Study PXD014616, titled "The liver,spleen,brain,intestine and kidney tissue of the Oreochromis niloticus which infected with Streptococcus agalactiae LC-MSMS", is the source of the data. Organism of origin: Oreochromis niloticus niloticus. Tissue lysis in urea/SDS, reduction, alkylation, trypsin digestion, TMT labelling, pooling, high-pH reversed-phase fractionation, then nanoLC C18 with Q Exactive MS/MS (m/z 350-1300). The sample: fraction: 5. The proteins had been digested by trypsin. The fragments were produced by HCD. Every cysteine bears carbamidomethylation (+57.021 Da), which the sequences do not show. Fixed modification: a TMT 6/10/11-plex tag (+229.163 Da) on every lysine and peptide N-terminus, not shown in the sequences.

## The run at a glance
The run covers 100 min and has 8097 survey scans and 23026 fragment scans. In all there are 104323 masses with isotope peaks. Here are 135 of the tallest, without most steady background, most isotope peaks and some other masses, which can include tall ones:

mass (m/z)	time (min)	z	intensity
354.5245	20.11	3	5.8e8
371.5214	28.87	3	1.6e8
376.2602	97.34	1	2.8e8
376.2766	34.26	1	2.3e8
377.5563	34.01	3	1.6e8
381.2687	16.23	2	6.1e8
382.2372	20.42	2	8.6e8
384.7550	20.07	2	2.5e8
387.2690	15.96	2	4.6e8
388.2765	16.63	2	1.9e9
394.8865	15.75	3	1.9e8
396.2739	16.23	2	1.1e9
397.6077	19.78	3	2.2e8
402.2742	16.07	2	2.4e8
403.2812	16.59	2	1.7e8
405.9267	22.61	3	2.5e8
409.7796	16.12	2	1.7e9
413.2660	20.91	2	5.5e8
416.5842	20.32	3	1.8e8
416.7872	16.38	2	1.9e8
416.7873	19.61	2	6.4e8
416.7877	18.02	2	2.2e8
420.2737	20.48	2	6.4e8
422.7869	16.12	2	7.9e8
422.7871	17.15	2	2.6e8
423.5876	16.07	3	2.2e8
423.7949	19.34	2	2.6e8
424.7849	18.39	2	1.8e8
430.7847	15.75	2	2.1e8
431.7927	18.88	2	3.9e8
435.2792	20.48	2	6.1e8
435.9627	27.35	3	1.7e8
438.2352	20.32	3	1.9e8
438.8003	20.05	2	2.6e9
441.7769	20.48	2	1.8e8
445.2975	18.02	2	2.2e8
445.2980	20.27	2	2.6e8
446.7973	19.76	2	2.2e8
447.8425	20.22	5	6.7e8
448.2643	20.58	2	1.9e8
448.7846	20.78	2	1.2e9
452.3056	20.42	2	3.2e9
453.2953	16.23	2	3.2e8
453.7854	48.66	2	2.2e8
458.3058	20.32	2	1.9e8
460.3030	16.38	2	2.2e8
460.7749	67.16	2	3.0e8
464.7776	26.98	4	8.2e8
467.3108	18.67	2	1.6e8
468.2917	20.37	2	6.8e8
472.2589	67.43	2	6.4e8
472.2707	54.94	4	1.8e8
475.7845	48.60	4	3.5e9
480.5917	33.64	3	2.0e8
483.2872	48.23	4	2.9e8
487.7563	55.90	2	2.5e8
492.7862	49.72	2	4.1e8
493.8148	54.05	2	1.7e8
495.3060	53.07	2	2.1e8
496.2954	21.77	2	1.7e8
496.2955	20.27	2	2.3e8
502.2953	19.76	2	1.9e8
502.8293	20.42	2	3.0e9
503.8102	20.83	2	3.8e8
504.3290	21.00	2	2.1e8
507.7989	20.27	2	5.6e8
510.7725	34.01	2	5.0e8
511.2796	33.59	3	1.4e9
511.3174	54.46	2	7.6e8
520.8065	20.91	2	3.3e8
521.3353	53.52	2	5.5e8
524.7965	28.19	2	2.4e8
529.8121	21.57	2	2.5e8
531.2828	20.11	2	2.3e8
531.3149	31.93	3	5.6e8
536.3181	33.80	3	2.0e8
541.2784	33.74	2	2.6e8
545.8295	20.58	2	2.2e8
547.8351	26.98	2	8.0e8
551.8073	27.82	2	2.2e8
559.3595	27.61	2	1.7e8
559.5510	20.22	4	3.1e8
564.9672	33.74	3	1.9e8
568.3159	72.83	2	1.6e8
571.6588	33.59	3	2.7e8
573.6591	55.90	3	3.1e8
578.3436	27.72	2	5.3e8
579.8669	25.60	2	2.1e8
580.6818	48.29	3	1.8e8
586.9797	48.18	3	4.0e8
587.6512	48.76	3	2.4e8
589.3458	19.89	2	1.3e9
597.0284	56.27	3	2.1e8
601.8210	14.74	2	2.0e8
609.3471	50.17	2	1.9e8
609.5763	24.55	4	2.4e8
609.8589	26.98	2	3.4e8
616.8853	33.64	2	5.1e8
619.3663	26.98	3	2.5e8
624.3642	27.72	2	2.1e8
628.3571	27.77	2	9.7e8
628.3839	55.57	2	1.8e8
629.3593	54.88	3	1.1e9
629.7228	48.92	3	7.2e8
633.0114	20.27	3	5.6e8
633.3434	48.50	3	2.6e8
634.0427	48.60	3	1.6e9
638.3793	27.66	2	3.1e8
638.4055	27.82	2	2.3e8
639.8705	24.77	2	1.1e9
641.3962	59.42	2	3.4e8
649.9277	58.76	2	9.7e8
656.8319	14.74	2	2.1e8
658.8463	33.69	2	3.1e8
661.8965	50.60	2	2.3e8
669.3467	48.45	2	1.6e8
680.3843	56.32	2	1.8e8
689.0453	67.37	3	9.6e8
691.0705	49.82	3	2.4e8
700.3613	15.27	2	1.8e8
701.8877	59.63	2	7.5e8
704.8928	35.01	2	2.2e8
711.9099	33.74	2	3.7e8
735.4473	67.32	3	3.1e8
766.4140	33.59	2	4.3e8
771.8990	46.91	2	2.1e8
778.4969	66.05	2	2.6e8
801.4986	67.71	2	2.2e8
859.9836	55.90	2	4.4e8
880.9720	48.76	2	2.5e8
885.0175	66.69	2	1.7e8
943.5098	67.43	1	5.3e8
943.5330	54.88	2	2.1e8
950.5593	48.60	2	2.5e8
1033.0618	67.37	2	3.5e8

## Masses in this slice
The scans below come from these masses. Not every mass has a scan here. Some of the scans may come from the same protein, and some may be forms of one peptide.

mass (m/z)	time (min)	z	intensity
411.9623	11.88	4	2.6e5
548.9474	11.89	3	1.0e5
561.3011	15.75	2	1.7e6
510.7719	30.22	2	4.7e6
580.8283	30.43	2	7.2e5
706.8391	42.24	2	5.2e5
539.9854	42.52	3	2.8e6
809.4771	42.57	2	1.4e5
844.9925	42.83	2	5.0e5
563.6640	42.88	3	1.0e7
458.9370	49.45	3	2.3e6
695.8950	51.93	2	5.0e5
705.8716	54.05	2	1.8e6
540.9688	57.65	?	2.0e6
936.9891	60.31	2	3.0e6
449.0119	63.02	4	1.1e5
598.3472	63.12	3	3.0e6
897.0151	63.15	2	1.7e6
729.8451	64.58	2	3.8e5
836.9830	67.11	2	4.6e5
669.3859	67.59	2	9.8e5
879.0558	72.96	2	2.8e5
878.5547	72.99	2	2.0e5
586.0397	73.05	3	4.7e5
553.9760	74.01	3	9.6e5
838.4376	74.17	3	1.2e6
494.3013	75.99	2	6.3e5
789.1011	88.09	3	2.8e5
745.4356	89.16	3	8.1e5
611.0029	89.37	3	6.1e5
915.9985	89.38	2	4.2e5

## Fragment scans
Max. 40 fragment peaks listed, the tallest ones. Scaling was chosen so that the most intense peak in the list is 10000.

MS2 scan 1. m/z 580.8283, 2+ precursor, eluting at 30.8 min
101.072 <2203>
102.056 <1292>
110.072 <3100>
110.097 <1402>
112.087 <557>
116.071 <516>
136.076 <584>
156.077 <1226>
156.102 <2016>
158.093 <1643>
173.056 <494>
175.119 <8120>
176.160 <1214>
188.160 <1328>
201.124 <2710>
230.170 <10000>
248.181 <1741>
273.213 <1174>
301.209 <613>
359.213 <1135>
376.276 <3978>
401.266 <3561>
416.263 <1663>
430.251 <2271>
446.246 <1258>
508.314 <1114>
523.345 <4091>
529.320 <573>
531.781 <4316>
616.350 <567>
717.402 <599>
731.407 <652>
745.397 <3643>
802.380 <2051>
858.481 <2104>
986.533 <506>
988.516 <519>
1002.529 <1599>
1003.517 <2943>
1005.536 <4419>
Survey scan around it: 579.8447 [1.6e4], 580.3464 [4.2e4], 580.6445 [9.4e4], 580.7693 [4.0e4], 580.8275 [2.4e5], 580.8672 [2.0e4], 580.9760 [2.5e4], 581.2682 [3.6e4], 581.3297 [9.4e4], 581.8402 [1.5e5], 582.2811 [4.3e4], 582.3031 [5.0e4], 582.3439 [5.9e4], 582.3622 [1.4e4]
Leading candidate: AEVSELQR - almost certain
From: RAD50 double strand break repair protein (RAD50, A0A669E6N2)
Labelled peaks:
mz,ion
175.119,y1
416.263,y3
731.407,y6
301.209,b1
430.251,b2
529.320,b3
616.350,b4
745.397,b5
858.481,b6
986.533,b7
158.093,y1-17
273.213,a1
717.402,a5
101.072,immonium Q
102.056,immonium E
112.087,immonium R-17
230.170,cleaved tag

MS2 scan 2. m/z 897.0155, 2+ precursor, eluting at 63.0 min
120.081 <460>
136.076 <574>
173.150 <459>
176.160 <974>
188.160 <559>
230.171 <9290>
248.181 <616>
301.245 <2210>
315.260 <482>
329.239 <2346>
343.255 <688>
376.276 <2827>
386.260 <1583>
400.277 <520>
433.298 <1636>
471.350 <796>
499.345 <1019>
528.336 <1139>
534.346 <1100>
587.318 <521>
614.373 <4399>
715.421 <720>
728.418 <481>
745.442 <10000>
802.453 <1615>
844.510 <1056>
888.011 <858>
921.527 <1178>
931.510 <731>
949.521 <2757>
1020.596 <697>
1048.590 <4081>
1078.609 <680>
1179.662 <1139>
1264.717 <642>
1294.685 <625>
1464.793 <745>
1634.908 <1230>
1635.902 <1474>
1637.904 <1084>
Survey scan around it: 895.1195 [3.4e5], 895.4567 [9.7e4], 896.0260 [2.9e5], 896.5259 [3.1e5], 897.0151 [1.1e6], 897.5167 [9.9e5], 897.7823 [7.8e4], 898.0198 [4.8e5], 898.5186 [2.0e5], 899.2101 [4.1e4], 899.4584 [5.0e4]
Leading candidate: VGLDTSFVPNTGK - almost certain
From: a variant or close relative of Non-selective voltage-gated ion channel VDAC2 (VDAC2, A0A669CBN6)
Labelled peaks:
mz,ion
376.276,y1
433.298,y2
534.346,y3
745.442,y5
844.510,y6
1078.609,y8
1179.662,y9
1294.685,y10
1464.793,y12
329.239,b1
386.260,b2
499.345,b3
614.373,b4
715.421,b5
802.453,b6
949.521,b7
1048.590,b8
728.418,y5-17
931.510,b7-18
301.245,a1
471.350,a3
921.527,a7
1020.596,a8
888.011,parent-18^2+
120.081,immonium F
230.171,cleaved tag

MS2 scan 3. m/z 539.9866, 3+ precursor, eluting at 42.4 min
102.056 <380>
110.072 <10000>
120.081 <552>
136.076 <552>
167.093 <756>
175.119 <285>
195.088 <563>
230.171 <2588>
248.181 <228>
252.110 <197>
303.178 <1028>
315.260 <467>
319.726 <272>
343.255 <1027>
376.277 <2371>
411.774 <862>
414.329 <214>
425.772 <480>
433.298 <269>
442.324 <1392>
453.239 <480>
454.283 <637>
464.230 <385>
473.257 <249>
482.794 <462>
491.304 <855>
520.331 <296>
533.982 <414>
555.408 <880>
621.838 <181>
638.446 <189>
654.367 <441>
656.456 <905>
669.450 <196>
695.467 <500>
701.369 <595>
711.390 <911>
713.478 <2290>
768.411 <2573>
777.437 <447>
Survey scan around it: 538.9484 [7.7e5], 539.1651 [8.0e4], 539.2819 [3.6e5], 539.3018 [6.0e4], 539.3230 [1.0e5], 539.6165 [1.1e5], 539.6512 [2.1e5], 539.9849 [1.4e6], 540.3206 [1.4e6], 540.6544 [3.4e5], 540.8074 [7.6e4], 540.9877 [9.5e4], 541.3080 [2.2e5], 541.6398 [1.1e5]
Leading candidate: LVLTGHGGYDK - almost certain
From: Vesicle amine transport 1 (VAT1, I3KHF1)
Labelled peaks:
mz,ion
376.277,y1
491.304,y2
654.367,y3
711.390,y4
768.411,y5
453.239,y6^2+
343.255,b1
442.324,b2
555.408,b3
656.456,b4
713.478,b5
425.772,b6^2+
454.283,b7^2+
482.794,b8^2+
621.838,b10^2+
638.446,b4-18
695.467,b5-18
315.260,a1
414.329,a2
533.982,parent-18^3+
167.093,internal GH-28
195.088,internal GH
252.110,internal GHG
110.072,immonium H
136.076,immonium Y
230.171,cleaved tag

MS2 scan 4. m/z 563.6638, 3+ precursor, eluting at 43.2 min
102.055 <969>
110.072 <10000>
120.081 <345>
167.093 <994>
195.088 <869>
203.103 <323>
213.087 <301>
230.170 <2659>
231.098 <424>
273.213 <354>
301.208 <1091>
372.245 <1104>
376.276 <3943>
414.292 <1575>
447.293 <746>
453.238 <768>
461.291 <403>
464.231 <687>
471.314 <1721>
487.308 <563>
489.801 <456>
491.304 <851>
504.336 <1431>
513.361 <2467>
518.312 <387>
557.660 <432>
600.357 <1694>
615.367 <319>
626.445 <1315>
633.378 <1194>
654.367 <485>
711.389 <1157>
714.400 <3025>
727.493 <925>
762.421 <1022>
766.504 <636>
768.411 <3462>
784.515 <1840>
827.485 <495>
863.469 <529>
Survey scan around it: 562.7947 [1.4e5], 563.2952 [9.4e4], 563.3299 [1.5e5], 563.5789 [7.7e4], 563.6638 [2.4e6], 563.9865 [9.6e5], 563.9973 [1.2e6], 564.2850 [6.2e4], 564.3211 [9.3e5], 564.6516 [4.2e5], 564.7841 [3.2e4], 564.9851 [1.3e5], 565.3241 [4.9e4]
Against scan 3, this peptide measures about 71.03 Da heavier. Shared peaks include scan 3's y1, y2, y3, y4, y5 and y6^2+. Moved by the same mass: that scan's b1 to 414.292 (b2 here), b2 to 513.361 (b3 here), b3 to 626.445 (b4 here), b4 to 727.493 (b5 here), b5 to 784.515 (b6 here).
Leading candidate: ALVLTGHGGYDK - almost certain
From: Vesicle amine transport 1 (VAT1, I3KHF1)
Labelled peaks:
mz,ion
376.276,y1
491.304,y2
654.367,y3
711.389,y4
768.411,y5
453.238,y6^2+
301.208,b1
414.292,b2
513.361,b3
626.445,b4
727.493,b5
784.515,b6
461.291,b7^2+
489.801,b8^2+
518.312,b9^2+
766.504,b6-18
273.213,a1
557.660,parent-18^3+
167.093,internal GH-28
195.088,internal GH
110.072,immonium H
230.170,cleaved tag
Further peaks fit a co-eluting peptide: AAVENLTEEQK, 3+, precursor 563.98. Ions: b2 372.245, b3 471.314, y2 504.336, b4 600.357, y3 633.378, b5 714.400, y4 762.421, b6 827.485, y5 863.469

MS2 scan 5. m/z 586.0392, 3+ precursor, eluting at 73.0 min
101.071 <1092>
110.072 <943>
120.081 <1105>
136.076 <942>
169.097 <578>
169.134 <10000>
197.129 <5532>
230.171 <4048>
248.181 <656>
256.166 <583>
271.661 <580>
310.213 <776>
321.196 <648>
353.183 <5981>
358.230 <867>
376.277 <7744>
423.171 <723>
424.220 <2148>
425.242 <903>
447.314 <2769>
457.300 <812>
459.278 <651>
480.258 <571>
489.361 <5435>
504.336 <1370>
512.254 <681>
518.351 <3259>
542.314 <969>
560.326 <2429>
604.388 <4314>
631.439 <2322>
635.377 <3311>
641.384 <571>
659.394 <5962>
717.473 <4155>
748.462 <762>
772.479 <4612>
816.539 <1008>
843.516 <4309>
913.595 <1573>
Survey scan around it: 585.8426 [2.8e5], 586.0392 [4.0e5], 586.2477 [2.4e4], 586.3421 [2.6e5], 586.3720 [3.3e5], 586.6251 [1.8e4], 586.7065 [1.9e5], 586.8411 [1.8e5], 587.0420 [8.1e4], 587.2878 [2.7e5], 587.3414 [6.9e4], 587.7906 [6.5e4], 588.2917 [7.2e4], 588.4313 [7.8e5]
Leading candidate: QTTVLAPVIDLK - almost certain
From: Splicing factor 45 (RBM17, I3K1B1)
Labelled peaks:
mz,ion
376.277,y1
489.361,y2
604.388,y3
717.473,y4
816.539,y5
913.595,y6
457.300,y6^2+
358.230,b1
459.278,b2
560.326,b3
659.394,b4
772.479,b5
843.516,b6
542.314,b3-18
641.384,b4-18
169.097,internal AP
169.134,internal PV-28
197.129,internal PV
310.213,internal PVI
425.242,internal PVID
101.071,immonium Q
230.171,cleaved tag

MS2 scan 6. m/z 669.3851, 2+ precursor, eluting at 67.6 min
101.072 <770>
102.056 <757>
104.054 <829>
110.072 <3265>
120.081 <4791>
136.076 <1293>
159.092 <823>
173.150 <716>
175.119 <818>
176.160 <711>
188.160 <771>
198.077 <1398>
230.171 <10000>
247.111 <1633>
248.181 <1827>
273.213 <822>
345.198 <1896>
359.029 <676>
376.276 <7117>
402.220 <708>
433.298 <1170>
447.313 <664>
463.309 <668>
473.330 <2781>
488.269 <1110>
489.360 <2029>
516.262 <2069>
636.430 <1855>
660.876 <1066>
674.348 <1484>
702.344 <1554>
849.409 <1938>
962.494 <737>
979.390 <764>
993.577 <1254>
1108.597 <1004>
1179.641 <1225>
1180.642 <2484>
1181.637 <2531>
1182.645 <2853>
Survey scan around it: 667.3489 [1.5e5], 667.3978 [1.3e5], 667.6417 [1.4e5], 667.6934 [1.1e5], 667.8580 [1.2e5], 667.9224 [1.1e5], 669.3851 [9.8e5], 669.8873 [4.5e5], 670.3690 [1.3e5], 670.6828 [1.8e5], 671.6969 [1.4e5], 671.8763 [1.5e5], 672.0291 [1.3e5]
Leading candidate: DGNWFLK - almost certain
From: Discs, large (Drosophila) homolog-associated protein 4a (I3KJZ3)
Labelled peaks:
mz,ion
376.276,y1
489.360,y2
636.430,y3
993.577,y6
345.198,b1
402.220,b2
516.262,b3
702.344,b4
849.409,b5
962.494,b6
488.269,a3
674.348,a4
660.876,parent-17^2+
120.081,immonium F
159.092,immonium W
230.171,cleaved tag

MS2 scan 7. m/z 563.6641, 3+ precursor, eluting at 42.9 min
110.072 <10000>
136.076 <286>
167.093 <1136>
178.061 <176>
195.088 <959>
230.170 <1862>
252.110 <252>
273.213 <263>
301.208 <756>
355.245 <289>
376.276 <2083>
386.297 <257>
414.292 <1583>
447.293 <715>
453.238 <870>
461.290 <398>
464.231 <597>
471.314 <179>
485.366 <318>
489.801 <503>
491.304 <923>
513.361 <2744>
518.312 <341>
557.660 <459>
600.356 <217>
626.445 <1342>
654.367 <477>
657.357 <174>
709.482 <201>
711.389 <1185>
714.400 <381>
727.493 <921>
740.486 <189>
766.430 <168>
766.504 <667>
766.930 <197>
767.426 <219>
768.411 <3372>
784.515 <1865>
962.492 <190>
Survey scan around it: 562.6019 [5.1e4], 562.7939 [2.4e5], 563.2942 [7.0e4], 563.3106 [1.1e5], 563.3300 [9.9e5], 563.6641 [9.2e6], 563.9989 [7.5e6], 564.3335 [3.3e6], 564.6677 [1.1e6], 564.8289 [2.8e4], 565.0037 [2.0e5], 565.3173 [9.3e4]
The same precursor as scan 4 and at about the same time. The peaks in common include scan 4's b8^2+, b9^2+, y1, y2, y3, y4, y5 and y6^2+.
Leading candidate: ALVLTGHGGYDK - almost certain
From: Vesicle amine transport 1 (VAT1, I3KHF1)
Labelled peaks:
mz,ion
376.276,y1
491.304,y2
654.367,y3
711.389,y4
768.411,y5
453.238,y6^2+
962.492,y7
301.208,b1
414.292,b2
513.361,b3
626.445,b4
727.493,b5
784.515,b6
461.290,b7^2+
489.801,b8^2+
518.312,b9^2+
657.357,b11^2+
709.482,b5-18
766.504,b6-18
273.213,a1
386.297,a2
485.366,a3
557.660,parent-18^3+
167.093,internal GH-28
195.088,internal GH
252.110,internal GHG
110.072,immonium H
136.076,immonium Y
230.170,cleaved tag

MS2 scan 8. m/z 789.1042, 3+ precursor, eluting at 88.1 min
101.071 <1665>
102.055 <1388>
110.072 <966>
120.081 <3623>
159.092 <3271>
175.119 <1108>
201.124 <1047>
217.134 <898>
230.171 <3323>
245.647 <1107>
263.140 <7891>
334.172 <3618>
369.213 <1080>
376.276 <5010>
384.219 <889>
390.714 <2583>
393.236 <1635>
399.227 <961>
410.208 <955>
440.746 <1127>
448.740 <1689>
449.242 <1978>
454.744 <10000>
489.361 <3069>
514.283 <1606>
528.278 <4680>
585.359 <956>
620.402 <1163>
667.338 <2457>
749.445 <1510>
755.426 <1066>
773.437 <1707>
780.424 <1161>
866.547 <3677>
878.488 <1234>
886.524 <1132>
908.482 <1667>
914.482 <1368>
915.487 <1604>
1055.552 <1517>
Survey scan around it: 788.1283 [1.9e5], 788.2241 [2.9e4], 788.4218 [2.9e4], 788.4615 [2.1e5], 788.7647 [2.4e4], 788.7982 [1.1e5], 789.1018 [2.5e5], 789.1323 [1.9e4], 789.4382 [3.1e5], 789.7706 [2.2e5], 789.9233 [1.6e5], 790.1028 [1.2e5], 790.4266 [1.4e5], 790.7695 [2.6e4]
Leading candidate: NIQSTLSQLSWEEMLK - almost certain
From: Protein NLRC3 (nlrc3l, I3KN83)
Labelled peaks:
mz,ion
376.276,y1
489.361,y2
620.402,y3
749.445,y4
878.488,y5
585.359,b3
773.437,b5
886.524,b6
755.426,b5-18
101.071,immonium Q
102.055,immonium E
159.092,immonium W
230.171,cleaved tag

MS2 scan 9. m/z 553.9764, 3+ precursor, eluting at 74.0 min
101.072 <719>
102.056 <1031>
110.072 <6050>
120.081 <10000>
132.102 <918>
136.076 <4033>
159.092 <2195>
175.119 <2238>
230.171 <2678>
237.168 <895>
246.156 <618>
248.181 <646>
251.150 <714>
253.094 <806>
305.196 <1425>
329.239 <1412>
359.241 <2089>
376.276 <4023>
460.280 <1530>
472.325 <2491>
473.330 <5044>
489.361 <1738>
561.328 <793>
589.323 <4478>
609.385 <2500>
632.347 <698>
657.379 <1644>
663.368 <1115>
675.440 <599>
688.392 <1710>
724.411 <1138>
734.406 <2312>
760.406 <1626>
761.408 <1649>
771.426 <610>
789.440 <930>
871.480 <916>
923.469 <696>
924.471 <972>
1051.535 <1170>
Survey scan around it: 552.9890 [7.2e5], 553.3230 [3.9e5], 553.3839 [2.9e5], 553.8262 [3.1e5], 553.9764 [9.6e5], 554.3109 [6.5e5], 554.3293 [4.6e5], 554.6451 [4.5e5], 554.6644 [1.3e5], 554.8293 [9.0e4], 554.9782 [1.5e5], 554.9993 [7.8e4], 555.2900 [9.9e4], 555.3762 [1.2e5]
Leading candidate: VMEVTFDHLLAR - almost certain
From: Arginase (ARG2, A0A669BDQ1)
Labelled peaks:
mz,ion
175.119,y1
246.156,y2
359.241,y3
472.325,y4
609.385,y5
305.196,y5^2+
724.411,y6
871.480,y7
329.239,b1
460.280,b2
589.323,b3
688.392,b4
789.440,b5
1051.535,b7
771.426,b5-18
561.328,a3
251.150,internal HL
253.094,internal DH
102.056,immonium E
110.072,immonium H
120.081,immonium F
230.171,cleaved tag

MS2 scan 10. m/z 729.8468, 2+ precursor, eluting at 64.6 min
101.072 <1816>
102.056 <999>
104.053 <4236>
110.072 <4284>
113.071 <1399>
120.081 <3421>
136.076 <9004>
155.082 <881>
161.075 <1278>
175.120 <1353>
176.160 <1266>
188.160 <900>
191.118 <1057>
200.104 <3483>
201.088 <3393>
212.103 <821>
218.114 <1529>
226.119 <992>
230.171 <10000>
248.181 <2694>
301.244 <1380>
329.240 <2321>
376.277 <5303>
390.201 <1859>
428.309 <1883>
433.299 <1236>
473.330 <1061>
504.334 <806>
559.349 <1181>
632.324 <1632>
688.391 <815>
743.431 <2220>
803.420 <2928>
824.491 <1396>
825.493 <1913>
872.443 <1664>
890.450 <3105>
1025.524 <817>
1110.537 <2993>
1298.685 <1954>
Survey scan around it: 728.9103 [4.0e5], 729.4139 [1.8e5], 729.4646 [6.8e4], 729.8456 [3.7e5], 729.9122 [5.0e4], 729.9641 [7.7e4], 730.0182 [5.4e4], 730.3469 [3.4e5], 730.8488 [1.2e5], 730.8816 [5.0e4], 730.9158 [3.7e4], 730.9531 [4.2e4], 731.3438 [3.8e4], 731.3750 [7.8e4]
Leading candidate: VVMEDSYGMQA - almost certain
From: Uncharacterized LOC100691815 (LOC100691815, A0A669BZ86)
Labelled peaks:
mz,ion
218.114,y2
329.240,b1
428.309,b2
559.349,b3
688.391,b4
803.420,b5
890.450,b6
1110.537,b8
200.104,y2-18
201.088,y2-17
872.443,b6-18
301.244,a1
101.072,immonium Q
102.056,immonium E
104.053,immonium M
136.076,immonium Y
230.171,cleaved tag

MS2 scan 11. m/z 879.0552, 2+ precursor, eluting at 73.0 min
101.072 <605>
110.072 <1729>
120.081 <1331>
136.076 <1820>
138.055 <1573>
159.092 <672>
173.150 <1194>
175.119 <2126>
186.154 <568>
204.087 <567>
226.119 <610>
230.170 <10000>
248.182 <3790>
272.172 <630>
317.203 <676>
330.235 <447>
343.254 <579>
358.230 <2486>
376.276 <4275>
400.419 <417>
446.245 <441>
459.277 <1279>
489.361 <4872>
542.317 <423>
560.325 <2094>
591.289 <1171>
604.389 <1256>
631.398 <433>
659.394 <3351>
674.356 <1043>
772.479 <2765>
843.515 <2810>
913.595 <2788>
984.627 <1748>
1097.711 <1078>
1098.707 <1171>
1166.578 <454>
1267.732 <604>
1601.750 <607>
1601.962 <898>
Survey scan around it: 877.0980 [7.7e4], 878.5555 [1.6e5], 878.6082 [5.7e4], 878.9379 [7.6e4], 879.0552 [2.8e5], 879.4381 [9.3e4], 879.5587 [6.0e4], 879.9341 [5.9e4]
Leading candidate: QTTVLAPVIDLK at M+1 - almost certain
From: Splicing factor 45 (RBM17, I3K1B1)
Labelled peaks:
mz,ion
376.276,y1
489.361,y2
604.389,y3
913.595,y6
984.627,y7
1097.711,y8
358.230,b1
459.277,b2
560.325,b3
659.394,b4
772.479,b5
843.515,b6
542.317,b3-18
330.235,a1
631.398,a4
101.072,immonium Q
230.170,cleaved tag
1098.707,y8 isotope

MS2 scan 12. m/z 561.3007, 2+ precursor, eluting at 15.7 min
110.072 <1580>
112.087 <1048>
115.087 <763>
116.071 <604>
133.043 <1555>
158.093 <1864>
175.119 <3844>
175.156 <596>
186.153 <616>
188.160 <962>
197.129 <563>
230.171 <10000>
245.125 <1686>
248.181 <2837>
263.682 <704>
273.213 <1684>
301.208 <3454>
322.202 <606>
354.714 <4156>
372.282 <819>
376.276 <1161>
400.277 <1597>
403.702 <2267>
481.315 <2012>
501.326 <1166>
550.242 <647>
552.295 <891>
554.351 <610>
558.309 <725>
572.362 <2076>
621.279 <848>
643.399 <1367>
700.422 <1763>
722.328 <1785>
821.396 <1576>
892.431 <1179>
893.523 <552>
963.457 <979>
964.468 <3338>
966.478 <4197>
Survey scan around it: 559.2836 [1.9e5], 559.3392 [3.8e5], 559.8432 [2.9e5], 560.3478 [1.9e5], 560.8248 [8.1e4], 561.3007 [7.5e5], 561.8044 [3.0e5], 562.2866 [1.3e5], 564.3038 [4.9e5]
Leading candidate: AVTAAGCSR - almost certain
From: Spermatogenesis-associated protein 2 PUB-like domain-containing protein (spata2l, I3JX59)
Labelled peaks:
mz,ion
175.119,y1
550.242,y5
621.279,y6
722.328,y7
821.396,y8
301.208,b1
400.277,b2
501.326,b3
572.362,b4
643.399,b5
700.422,b6
158.093,y1-17
245.125,y2-17
554.351,b4-18
273.213,a1
372.282,a2
552.295,parent-18^2+
112.087,immonium R-17
133.043,immonium C(cam)
230.171,cleaved tag

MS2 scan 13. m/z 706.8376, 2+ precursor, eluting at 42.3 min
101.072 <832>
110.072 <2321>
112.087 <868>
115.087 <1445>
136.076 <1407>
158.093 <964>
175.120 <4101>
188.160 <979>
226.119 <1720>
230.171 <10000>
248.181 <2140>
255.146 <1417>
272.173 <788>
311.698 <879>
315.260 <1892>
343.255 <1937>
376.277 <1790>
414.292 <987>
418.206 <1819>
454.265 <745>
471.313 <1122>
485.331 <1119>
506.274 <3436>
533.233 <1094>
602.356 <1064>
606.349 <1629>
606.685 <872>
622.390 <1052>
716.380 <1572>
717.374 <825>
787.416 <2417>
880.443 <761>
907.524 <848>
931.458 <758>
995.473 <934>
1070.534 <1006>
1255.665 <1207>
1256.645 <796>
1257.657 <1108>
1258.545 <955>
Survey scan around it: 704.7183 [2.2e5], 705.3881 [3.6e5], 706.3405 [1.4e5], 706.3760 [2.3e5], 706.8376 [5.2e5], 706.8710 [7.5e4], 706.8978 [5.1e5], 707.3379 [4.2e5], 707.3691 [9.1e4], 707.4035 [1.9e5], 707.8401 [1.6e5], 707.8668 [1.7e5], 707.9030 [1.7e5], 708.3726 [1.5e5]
Leading candidate: LQMYDDNER - almost certain
From: Ras association domain family member 4a (RASSF4, I3JT53)
Labelled peaks:
mz,ion
175.120,y1
418.206,y3
533.233,y4
343.255,b1
471.313,b2
602.356,b3
880.443,b5
995.473,b6
158.093,y1-17
315.260,a1
101.072,immonium Q
112.087,immonium R-17
136.076,immonium Y
230.171,cleaved tag

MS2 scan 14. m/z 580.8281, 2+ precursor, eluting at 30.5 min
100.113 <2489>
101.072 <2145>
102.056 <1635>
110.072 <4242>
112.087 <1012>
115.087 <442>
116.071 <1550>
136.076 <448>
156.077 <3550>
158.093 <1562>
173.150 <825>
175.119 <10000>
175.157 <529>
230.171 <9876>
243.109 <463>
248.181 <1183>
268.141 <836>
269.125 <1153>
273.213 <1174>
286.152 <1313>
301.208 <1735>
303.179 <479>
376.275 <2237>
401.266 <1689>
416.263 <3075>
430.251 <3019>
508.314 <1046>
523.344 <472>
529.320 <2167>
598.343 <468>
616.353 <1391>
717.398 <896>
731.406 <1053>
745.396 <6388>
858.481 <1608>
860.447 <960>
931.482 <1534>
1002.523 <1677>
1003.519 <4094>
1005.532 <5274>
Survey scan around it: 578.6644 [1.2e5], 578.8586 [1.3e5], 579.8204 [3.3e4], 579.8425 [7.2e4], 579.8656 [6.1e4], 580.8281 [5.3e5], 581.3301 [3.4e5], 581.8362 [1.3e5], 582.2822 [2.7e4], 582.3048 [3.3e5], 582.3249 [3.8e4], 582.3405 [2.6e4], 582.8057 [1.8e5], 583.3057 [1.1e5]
The same precursor as scan 1 and at about the same time. The peaks in common include scan 1's b2, b3, b4, b5, b6, y1, y3 and y6.
Leading candidate: AEVSELQR - almost certain
From: RAD50 double strand break repair protein (RAD50, A0A669E6N2)
Labelled peaks:
mz,ion
175.119,y1
303.179,y2
416.263,y3
731.406,y6
860.447,y7
301.208,b1
430.251,b2
529.320,b3
616.353,b4
745.396,b5
858.481,b6
158.093,y1-17
286.152,y2-17
598.343,b4-18
273.213,a1
717.398,a5
101.072,immonium Q
102.056,immonium E
112.087,immonium R-17
230.171,cleaved tag

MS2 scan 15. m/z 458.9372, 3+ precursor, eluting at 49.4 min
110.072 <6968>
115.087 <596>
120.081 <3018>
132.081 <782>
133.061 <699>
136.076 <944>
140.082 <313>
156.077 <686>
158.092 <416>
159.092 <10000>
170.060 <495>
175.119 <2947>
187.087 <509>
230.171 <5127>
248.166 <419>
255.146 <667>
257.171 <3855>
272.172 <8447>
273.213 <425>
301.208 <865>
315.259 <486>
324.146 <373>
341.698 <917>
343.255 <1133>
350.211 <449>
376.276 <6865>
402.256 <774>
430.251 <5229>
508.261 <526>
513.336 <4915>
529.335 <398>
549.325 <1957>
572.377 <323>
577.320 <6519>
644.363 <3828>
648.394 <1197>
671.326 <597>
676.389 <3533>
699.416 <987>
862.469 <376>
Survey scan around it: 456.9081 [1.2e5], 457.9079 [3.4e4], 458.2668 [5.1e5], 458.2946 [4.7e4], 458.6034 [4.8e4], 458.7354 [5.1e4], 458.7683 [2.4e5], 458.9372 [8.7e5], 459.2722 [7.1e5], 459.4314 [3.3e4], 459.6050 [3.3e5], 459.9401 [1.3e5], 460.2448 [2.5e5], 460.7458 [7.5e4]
Leading candidate: AEFVWHK - almost certain
From: Sorting nexin 4 (SNX4, A0A669F8Y5)
Labelled peaks:
mz,ion
376.276,y1
513.336,y2
257.171,y2^2+
699.416,y3
350.211,y3^2+
301.208,b1
430.251,b2
577.320,b3
676.389,b4
862.469,b5
341.698,y3-17^2+
273.213,a1
402.256,a2
549.325,a3
648.394,a4
324.146,internal WH
110.072,immonium H
120.081,immonium F
159.092,immonium W
230.171,cleaved tag

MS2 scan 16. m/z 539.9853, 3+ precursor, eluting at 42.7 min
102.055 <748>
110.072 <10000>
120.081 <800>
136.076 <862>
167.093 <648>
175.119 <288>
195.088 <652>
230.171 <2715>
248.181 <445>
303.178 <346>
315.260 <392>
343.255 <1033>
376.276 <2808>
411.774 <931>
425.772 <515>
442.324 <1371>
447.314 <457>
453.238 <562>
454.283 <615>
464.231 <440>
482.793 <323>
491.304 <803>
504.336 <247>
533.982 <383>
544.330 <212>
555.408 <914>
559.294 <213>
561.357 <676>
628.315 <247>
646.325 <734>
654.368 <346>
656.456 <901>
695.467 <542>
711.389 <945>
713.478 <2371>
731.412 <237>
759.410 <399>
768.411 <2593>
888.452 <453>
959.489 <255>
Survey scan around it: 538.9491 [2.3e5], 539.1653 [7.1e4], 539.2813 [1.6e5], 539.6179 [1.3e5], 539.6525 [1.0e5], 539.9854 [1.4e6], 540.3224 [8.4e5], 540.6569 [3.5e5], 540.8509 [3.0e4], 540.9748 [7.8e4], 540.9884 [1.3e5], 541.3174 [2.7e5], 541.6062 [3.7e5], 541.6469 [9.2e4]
Same precursor as scan 3 and at about the same time. Recurring here: scan 3's b7^2+, b8^2+, y1, y2, y3, y4, y5 and y6^2+.
Leading candidate: LVLTGHGGYDK - almost certain
From: Vesicle amine transport 1 (VAT1, I3KHF1)
Labelled peaks:
mz,ion
376.276,y1
491.304,y2
654.368,y3
711.389,y4
768.411,y5
453.238,y6^2+
343.255,b1
442.324,b2
555.408,b3
656.456,b4
713.478,b5
425.772,b6^2+
454.283,b7^2+
482.793,b8^2+
695.467,b5-18
315.260,a1
533.982,parent-18^3+
167.093,internal GH-28
195.088,internal GH
110.072,immonium H
136.076,immonium Y
230.171,cleaved tag

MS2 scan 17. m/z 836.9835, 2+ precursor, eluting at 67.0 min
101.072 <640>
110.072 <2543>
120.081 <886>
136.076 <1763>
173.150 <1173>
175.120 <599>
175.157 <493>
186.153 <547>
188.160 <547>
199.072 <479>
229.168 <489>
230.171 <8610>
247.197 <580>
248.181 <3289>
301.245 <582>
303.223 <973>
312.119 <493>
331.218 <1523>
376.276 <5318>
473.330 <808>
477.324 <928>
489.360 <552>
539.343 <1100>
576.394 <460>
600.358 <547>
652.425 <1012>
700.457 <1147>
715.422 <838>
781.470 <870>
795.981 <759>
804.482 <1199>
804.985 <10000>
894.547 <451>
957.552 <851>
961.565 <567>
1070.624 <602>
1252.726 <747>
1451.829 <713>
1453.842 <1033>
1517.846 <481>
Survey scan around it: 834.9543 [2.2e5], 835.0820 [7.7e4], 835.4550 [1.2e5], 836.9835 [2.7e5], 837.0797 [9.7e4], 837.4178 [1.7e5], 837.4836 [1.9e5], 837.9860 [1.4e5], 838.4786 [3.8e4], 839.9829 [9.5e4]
Leading candidate: TM(ox)STLLELYK - highly likely
From: Vesicle amine transport 1 (VAT1, I3KHF1)
Labelled peaks:
mz,ion
376.276,y1
539.343,y2
652.425,y3
781.470,y4
894.547,y5
331.218,b1
715.422,b5-64
957.552,b7-64
303.223,a1
804.985,parent-64^2+
136.076,immonium Y
230.171,cleaved tag

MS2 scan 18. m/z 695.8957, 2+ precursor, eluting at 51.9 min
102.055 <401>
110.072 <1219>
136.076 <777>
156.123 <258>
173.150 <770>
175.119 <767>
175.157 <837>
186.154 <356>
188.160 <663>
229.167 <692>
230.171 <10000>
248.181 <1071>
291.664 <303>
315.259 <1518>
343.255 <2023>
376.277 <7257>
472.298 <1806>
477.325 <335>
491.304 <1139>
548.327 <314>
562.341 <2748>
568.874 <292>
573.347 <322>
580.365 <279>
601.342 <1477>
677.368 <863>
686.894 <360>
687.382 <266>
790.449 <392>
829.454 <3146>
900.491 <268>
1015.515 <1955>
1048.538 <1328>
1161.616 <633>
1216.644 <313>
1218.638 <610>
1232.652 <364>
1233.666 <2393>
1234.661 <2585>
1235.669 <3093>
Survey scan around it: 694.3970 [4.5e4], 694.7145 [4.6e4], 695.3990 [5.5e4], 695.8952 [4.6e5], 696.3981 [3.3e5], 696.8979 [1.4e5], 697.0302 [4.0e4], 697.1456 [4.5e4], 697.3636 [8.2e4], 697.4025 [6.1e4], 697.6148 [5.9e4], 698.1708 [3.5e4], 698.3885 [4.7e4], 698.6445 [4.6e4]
Leading candidate: LEELDADK - almost certain
From: ATP-binding cassette sub-family F member 2 (ABCF2, A0A669BG41)
Labelled peaks:
mz,ion
376.277,y1
491.304,y2
562.341,y3
677.368,y4
790.449,y5
1048.538,y7
343.255,b1
472.298,b2
601.342,b3
829.454,b5
900.491,b6
1015.515,b7
315.259,a1
573.347,a3
686.894,parent-18^2+
687.382,parent-17^2+
102.055,immonium E
230.171,cleaved tag

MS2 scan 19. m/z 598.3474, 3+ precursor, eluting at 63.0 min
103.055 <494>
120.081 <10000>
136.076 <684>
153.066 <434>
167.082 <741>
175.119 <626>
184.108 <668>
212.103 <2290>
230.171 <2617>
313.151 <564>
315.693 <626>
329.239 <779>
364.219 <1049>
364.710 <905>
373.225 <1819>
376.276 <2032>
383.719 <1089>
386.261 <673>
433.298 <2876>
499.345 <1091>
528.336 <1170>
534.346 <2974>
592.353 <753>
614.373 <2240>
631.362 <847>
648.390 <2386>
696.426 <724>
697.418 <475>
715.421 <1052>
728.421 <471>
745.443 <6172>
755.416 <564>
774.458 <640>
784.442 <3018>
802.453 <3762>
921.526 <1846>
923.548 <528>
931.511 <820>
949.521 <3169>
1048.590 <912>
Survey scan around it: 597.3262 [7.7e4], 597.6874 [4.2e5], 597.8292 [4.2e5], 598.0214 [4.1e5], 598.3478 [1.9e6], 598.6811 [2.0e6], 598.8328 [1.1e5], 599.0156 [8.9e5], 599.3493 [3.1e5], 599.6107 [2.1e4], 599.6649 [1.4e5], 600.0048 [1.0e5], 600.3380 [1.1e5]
Same neutral mass as scan 2, in a different charge state and at about the same time. Shared peaks include scan 2's b5, b6, b7, b8, y1, y2, y3 and y5.
Leading candidate: VGLDTSFVPNTGK - almost certain
From: a variant or close relative of Non-selective voltage-gated ion channel VDAC2 (VDAC2, A0A669CBN6)
Labelled peaks:
mz,ion
376.276,y1
433.298,y2
534.346,y3
648.390,y4
745.443,y5
373.225,y5^2+
329.239,b1
386.261,b2
499.345,b3
614.373,b4
715.421,b5
802.453,b6
949.521,b7
1048.590,b8
631.362,y4-17
315.693,y4-18^2+
728.421,y5-17
364.219,y5-18^2+
364.710,y5-17^2+
784.442,b6-18
931.511,b7-18
774.458,a6
921.526,a7
184.108,internal PN-28
212.103,internal PN
313.151,internal PNT
120.081,immonium F
230.171,cleaved tag
Further peaks fit a co-eluting peptide: LGQPAINIYTDK, 3+, precursor 597.69. Ions: b3 528.336, y3 592.353, b5 696.426, y4 755.416, b7 923.548

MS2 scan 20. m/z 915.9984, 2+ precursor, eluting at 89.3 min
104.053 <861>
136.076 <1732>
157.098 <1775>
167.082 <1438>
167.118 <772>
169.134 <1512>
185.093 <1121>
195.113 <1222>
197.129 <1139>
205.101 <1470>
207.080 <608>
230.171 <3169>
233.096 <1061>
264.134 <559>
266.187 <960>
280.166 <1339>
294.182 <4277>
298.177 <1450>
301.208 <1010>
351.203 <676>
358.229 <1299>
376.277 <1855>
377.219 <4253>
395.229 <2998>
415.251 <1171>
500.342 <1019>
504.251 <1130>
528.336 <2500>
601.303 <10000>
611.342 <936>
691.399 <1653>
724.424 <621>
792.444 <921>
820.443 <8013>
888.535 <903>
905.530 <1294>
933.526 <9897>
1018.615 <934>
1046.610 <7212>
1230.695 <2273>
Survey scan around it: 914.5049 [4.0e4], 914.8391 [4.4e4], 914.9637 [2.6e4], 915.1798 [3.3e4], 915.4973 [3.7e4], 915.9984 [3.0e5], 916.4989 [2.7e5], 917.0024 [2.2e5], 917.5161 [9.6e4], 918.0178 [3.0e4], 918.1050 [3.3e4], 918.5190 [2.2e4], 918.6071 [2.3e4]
Leading candidate: QGLYELLPSPPVTMG - almost certain
From: Vesicle amine transport 1 (VAT1, I3KHF1)
Labelled peaks:
mz,ion
207.080,y2
504.251,y5
601.303,y6
358.229,b1
415.251,b2
528.336,b3
691.399,b4
820.443,b5
933.526,b6
1046.610,b7
1230.695,b9
500.342,a3
792.444,a5
905.530,a6
1018.615,a7
157.098,internal PS-28
167.082,internal PS-18
167.118,internal PP-28
169.134,internal PV-28
185.093,internal PS
195.113,internal PP
197.129,internal PV
205.101,internal TM-28
233.096,internal TM
280.166,internal LPS-18
294.182,internal PPV
298.177,internal LPS
395.229,internal LPSP
104.053,immonium M
136.076,immonium Y
230.171,cleaved tag

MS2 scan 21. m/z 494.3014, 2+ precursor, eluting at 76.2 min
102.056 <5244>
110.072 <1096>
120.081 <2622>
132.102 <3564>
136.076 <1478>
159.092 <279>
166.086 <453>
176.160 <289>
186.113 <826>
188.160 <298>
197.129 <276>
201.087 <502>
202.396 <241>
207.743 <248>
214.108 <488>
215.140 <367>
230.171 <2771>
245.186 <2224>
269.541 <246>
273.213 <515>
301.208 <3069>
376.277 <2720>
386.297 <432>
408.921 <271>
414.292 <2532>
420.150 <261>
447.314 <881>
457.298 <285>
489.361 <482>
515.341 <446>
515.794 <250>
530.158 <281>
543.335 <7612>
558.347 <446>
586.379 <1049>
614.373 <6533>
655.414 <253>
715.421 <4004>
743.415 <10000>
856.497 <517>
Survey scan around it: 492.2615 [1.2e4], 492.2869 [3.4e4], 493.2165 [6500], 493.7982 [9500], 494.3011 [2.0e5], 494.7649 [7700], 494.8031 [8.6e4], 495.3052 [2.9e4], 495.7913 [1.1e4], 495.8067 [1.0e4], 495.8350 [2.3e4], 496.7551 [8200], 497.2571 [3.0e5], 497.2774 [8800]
Leading candidate: not identified

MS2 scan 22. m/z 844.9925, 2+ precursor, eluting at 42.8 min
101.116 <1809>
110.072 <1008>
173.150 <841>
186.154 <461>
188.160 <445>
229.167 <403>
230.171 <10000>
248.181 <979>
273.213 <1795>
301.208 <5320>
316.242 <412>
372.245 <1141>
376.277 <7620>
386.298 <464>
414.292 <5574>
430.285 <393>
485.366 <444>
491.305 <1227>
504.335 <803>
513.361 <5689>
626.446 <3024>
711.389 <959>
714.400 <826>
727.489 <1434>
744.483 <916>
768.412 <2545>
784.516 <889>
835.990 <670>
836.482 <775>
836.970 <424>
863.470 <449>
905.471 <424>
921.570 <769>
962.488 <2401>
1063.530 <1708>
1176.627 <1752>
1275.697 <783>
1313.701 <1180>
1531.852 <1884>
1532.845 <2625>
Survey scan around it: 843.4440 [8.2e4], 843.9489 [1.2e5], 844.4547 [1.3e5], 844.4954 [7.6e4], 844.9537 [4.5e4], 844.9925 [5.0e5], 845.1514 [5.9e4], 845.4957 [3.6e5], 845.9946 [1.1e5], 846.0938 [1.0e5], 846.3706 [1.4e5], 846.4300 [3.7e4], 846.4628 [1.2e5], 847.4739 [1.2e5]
The same neutral mass as scan 7, at another charge and at about the same time. Shared peaks include scan 7's b4, b5, b6, y1, y2, y4, y5 and y7.
Leading candidate: ALVLTGHGGYDK - almost certain
From: Vesicle amine transport 1 (VAT1, I3KHF1)
Labelled peaks:
mz,ion
376.277,y1
491.305,y2
711.389,y4
768.412,y5
905.471,y6
962.488,y7
1063.530,y8
1176.627,y9
1275.697,y10
301.208,b1
414.292,b2
513.361,b3
626.446,b4
727.489,b5
784.516,b6
921.570,b7
1313.701,b11
273.213,a1
386.298,a2
485.366,a3
835.990,parent-18^2+
836.482,parent-17^2+
110.072,immonium H
230.171,cleaved tag

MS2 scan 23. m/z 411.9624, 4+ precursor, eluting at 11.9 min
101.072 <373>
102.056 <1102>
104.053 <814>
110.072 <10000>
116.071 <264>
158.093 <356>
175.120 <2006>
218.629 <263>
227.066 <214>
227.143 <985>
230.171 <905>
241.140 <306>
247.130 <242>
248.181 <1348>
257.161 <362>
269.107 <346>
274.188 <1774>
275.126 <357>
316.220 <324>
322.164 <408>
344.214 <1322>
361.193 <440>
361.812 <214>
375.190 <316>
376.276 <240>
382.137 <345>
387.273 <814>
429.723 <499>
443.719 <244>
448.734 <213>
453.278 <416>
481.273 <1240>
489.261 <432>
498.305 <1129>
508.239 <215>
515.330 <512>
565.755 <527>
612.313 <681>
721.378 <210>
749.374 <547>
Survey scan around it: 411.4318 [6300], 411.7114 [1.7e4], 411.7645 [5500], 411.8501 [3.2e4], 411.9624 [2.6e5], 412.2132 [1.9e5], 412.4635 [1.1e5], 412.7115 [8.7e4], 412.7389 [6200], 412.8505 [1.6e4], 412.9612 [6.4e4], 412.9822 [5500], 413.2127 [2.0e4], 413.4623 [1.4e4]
Leading candidate: NHMHHEDQLVR - almost certain
From: V-type proton ATPase subunit H (ATP6V1H, A0A669AXF1)
Labelled peaks:
mz,ion
175.120,y1
274.188,y2
387.273,y3
515.330,y4
448.734,y7^2+
344.214,b1
481.273,b2
241.140,b2^2+
612.313,b3
749.374,b4
375.190,b4^2+
443.719,b5^2+
508.239,b6^2+
565.755,b7^2+
158.093,y1-17
257.161,y2-17
498.305,y4-17
316.220,a1
453.278,a2
721.378,a4
247.130,internal HH-28
269.107,internal HM
275.126,internal HH
382.137,internal HED
101.072,immonium Q
102.056,immonium E
104.053,immonium M
110.072,immonium H
230.171,cleaved tag

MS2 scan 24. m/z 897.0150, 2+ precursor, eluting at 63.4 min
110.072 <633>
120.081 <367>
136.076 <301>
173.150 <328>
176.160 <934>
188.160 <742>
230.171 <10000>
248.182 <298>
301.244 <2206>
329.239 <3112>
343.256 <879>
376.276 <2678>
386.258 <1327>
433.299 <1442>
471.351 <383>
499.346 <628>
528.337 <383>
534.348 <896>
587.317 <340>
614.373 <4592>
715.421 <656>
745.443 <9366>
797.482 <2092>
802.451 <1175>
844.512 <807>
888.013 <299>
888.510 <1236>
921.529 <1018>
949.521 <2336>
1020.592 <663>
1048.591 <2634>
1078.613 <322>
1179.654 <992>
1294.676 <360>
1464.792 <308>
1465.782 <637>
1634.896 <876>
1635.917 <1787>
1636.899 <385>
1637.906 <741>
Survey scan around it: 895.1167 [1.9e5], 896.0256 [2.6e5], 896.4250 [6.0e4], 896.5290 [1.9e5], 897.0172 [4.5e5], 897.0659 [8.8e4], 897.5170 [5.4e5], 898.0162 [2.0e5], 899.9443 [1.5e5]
The same precursor as scan 2 and at about the same time. The peaks in common include scan 2's y2, y3, y5, y6, y8, y9, y10 and y12.
Leading candidate: VGLDTSFVPNTGK - almost certain
From: a variant or close relative of Non-selective voltage-gated ion channel VDAC2 (VDAC2, A0A669CBN6)
Labelled peaks:
mz,ion
376.276,y1
433.299,y2
534.348,y3
745.443,y5
844.512,y6
1078.613,y8
1179.654,y9
1294.676,y10
1464.792,y12
329.239,b1
386.258,b2
499.346,b3
614.373,b4
715.421,b5
802.451,b6
949.521,b7
1048.591,b8
301.244,a1
471.351,a3
921.529,a7
1020.592,a8
888.013,parent-18^2+
888.510,parent-17^2+
120.081,immonium F
230.171,cleaved tag

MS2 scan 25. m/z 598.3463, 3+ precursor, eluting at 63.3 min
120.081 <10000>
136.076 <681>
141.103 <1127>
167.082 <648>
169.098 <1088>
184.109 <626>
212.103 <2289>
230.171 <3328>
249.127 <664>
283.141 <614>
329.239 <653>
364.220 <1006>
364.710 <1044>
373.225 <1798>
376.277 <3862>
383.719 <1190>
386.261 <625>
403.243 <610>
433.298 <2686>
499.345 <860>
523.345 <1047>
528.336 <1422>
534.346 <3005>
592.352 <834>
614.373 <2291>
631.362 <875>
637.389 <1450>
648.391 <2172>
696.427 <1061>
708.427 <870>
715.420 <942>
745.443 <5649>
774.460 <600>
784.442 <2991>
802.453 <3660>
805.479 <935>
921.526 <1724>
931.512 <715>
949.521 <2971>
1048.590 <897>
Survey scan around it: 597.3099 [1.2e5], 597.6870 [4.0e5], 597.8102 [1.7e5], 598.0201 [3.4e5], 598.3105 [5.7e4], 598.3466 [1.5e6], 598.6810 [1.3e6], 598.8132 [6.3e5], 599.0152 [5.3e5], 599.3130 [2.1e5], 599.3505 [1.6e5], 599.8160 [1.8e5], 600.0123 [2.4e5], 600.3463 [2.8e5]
The same neutral mass as scan 2, in a different charge state and at about the same time. The peaks in common include scan 2's b5, b6, b7, b8, y1, y2, y3 and y5.
Leading candidate: VGLDTSFVPNTGK - almost certain
From: a variant or close relative of Non-selective voltage-gated ion channel VDAC2 (VDAC2, A0A669CBN6)
Labelled peaks:
mz,ion
376.277,y1
433.298,y2
534.346,y3
648.391,y4
745.443,y5
373.225,y5^2+
329.239,b1
386.261,b2
499.345,b3
614.373,b4
715.420,b5
802.453,b6
949.521,b7
1048.590,b8
631.362,y4-17
364.220,y5-18^2+
364.710,y5-17^2+
784.442,b6-18
931.512,b7-18
774.460,a6
921.526,a7
184.109,internal PN-28
212.103,internal PN
120.081,immonium F
230.171,cleaved tag

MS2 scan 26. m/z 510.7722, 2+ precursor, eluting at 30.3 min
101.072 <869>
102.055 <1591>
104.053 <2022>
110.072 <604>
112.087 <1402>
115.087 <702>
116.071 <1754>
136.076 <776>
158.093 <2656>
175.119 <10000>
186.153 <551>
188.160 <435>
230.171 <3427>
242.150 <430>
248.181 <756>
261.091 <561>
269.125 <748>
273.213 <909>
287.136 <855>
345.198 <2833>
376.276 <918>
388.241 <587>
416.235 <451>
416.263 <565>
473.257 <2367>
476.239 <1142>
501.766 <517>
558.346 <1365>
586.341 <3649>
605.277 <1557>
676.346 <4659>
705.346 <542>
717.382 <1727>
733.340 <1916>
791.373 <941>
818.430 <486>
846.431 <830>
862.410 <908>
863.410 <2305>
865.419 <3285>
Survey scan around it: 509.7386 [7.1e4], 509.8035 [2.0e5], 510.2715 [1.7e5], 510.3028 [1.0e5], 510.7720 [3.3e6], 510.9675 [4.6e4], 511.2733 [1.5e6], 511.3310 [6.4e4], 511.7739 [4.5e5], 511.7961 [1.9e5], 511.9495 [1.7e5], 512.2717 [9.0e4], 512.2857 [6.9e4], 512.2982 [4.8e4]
Leading candidate: DAGLMER - almost certain
From: Arginase (ARG2, A0A669BDQ1)
Labelled peaks:
mz,ion
175.119,y1
676.346,y6
345.198,b1
416.235,b2
473.257,b3
586.341,b4
717.382,b5
846.431,b6
158.093,y1-17
287.136,y2-17
388.241,a2
558.346,a4
818.430,a6
501.766,parent-18^2+
242.150,internal AGL
261.091,internal ME
102.055,immonium E
104.053,immonium M
112.087,immonium R-17
230.171,cleaved tag

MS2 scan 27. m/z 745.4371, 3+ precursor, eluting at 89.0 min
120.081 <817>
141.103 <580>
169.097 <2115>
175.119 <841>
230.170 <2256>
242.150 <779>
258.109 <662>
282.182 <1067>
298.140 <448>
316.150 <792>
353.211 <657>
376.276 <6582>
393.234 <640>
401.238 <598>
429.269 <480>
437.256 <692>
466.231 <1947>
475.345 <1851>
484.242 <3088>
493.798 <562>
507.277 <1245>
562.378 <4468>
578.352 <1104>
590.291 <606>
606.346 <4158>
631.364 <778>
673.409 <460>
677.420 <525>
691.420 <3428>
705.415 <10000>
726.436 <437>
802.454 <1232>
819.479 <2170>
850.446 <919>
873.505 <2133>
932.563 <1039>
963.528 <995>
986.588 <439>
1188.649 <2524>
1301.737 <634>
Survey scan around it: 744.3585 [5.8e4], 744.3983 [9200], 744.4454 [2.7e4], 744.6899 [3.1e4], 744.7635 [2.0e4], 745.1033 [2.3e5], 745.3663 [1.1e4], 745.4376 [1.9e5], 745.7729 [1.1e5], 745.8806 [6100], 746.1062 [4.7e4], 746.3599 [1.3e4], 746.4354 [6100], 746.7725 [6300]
Leading candidate: YNVVPALSDILQESVK at M+1 - almost certain
From: V-type proton ATPase subunit H (ATP6V1H, A0A669AXF1)
Labelled peaks:
mz,ion
376.276,y1
475.345,y2
562.378,y3
691.420,y4
819.479,y5
932.563,y6
393.234,b1
507.277,b2
606.346,b3
705.415,b4
873.505,b6
986.588,b7
1188.649,b9
1301.737,b10
673.409,y4-18
401.238,y5-18^2+
578.352,a3
677.420,a4
141.103,internal PA-28
169.097,internal PA
242.150,internal LQ
258.109,internal QE
282.182,internal PAL
298.140,internal LSD-18
316.150,internal LSD
484.242,internal PALSD
230.170,cleaved tag

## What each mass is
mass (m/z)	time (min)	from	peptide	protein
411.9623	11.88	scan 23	NHMHHEDQLVR	ATP6V1H
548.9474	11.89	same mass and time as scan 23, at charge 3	NHMHHEDQLVR	ATP6V1H
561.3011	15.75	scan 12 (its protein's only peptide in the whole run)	AVTAAGCSR	spata2l (rests on one peptide)
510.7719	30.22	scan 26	DAGLMER	ARG2
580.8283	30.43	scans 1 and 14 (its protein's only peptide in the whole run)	AEVSELQR	RAD50 (rests on one peptide)
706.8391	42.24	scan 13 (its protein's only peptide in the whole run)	LQMYDDNER	RASSF4 (rests on one peptide)
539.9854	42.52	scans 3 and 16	LVLTGHGGYDK	VAT1
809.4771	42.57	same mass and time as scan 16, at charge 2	LVLTGHGGYDK	VAT1
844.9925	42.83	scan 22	ALVLTGHGGYDK	VAT1
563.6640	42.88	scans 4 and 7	ALVLTGHGGYDK	VAT1
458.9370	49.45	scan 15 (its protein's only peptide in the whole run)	AEFVWHK	SNX4 (rests on one peptide)
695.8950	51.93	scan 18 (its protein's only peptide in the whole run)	LEELDADK	ABCF2 (rests on one peptide)
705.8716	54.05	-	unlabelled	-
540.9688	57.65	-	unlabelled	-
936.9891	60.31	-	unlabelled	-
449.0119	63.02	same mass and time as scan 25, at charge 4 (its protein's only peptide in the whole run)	VGLDTSFVPNTGK	a variant or close relative of VDAC2 (rests on one peptide)
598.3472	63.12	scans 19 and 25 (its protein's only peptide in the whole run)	VGLDTSFVPNTGK	a variant or close relative of VDAC2 (rests on one peptide)
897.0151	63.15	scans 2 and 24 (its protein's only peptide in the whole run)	VGLDTSFVPNTGK	a variant or close relative of VDAC2 (rests on one peptide)
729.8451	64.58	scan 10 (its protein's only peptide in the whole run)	VVMEDSYGMQA	Uncharacterized LOC100691815 (A0A669BZ86) (rests on one peptide)
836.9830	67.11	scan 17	TM(ox)STLLELYK	VAT1
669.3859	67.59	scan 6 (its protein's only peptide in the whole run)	DGNWFLK	Discs, large (Drosophila) homolog-associated protein 4a (I3KJZ3) (rests on one peptide)
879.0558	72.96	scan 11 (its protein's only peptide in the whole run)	QTTVLAPVIDLK at M+1	RBM17 (rests on one peptide)
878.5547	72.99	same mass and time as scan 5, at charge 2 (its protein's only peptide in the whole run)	QTTVLAPVIDLK	RBM17 (rests on one peptide)
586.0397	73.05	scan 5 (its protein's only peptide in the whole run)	QTTVLAPVIDLK	RBM17 (rests on one peptide)
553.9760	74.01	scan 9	VMEVTFDHLLAR	ARG2
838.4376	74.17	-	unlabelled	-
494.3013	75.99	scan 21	unlabelled	-
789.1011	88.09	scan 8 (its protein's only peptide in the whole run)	NIQSTLSQLSWEEMLK	nlrc3l (rests on one peptide)
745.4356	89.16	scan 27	YNVVPALSDILQESVK at M+1	ATP6V1H
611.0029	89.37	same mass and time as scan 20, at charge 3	QGLYELLPSPPVTMG	VAT1
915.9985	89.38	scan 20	QGLYELLPSPPVTMG	VAT1

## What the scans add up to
- Scans 3, 4, 7, 16, 17, 20 and 22: 4 peptides of Vesicle amine transport 1 (VAT1, I3KHF1). These scans cover residues 94-105, 141-155 and 384-393 of its 468 residues.
- Scans 9 and 26: 2 peptides of Arginase (ARG2, A0A669BDQ1). These scans cover residues 53-59 and 231-242 of its 352 residues.
- Scans 23 and 27: 2 peptides of V-type proton ATPase subunit H (ATP6V1H, A0A669AXF1). These scans cover residues 261-276 and 437-447 of its 486 residues.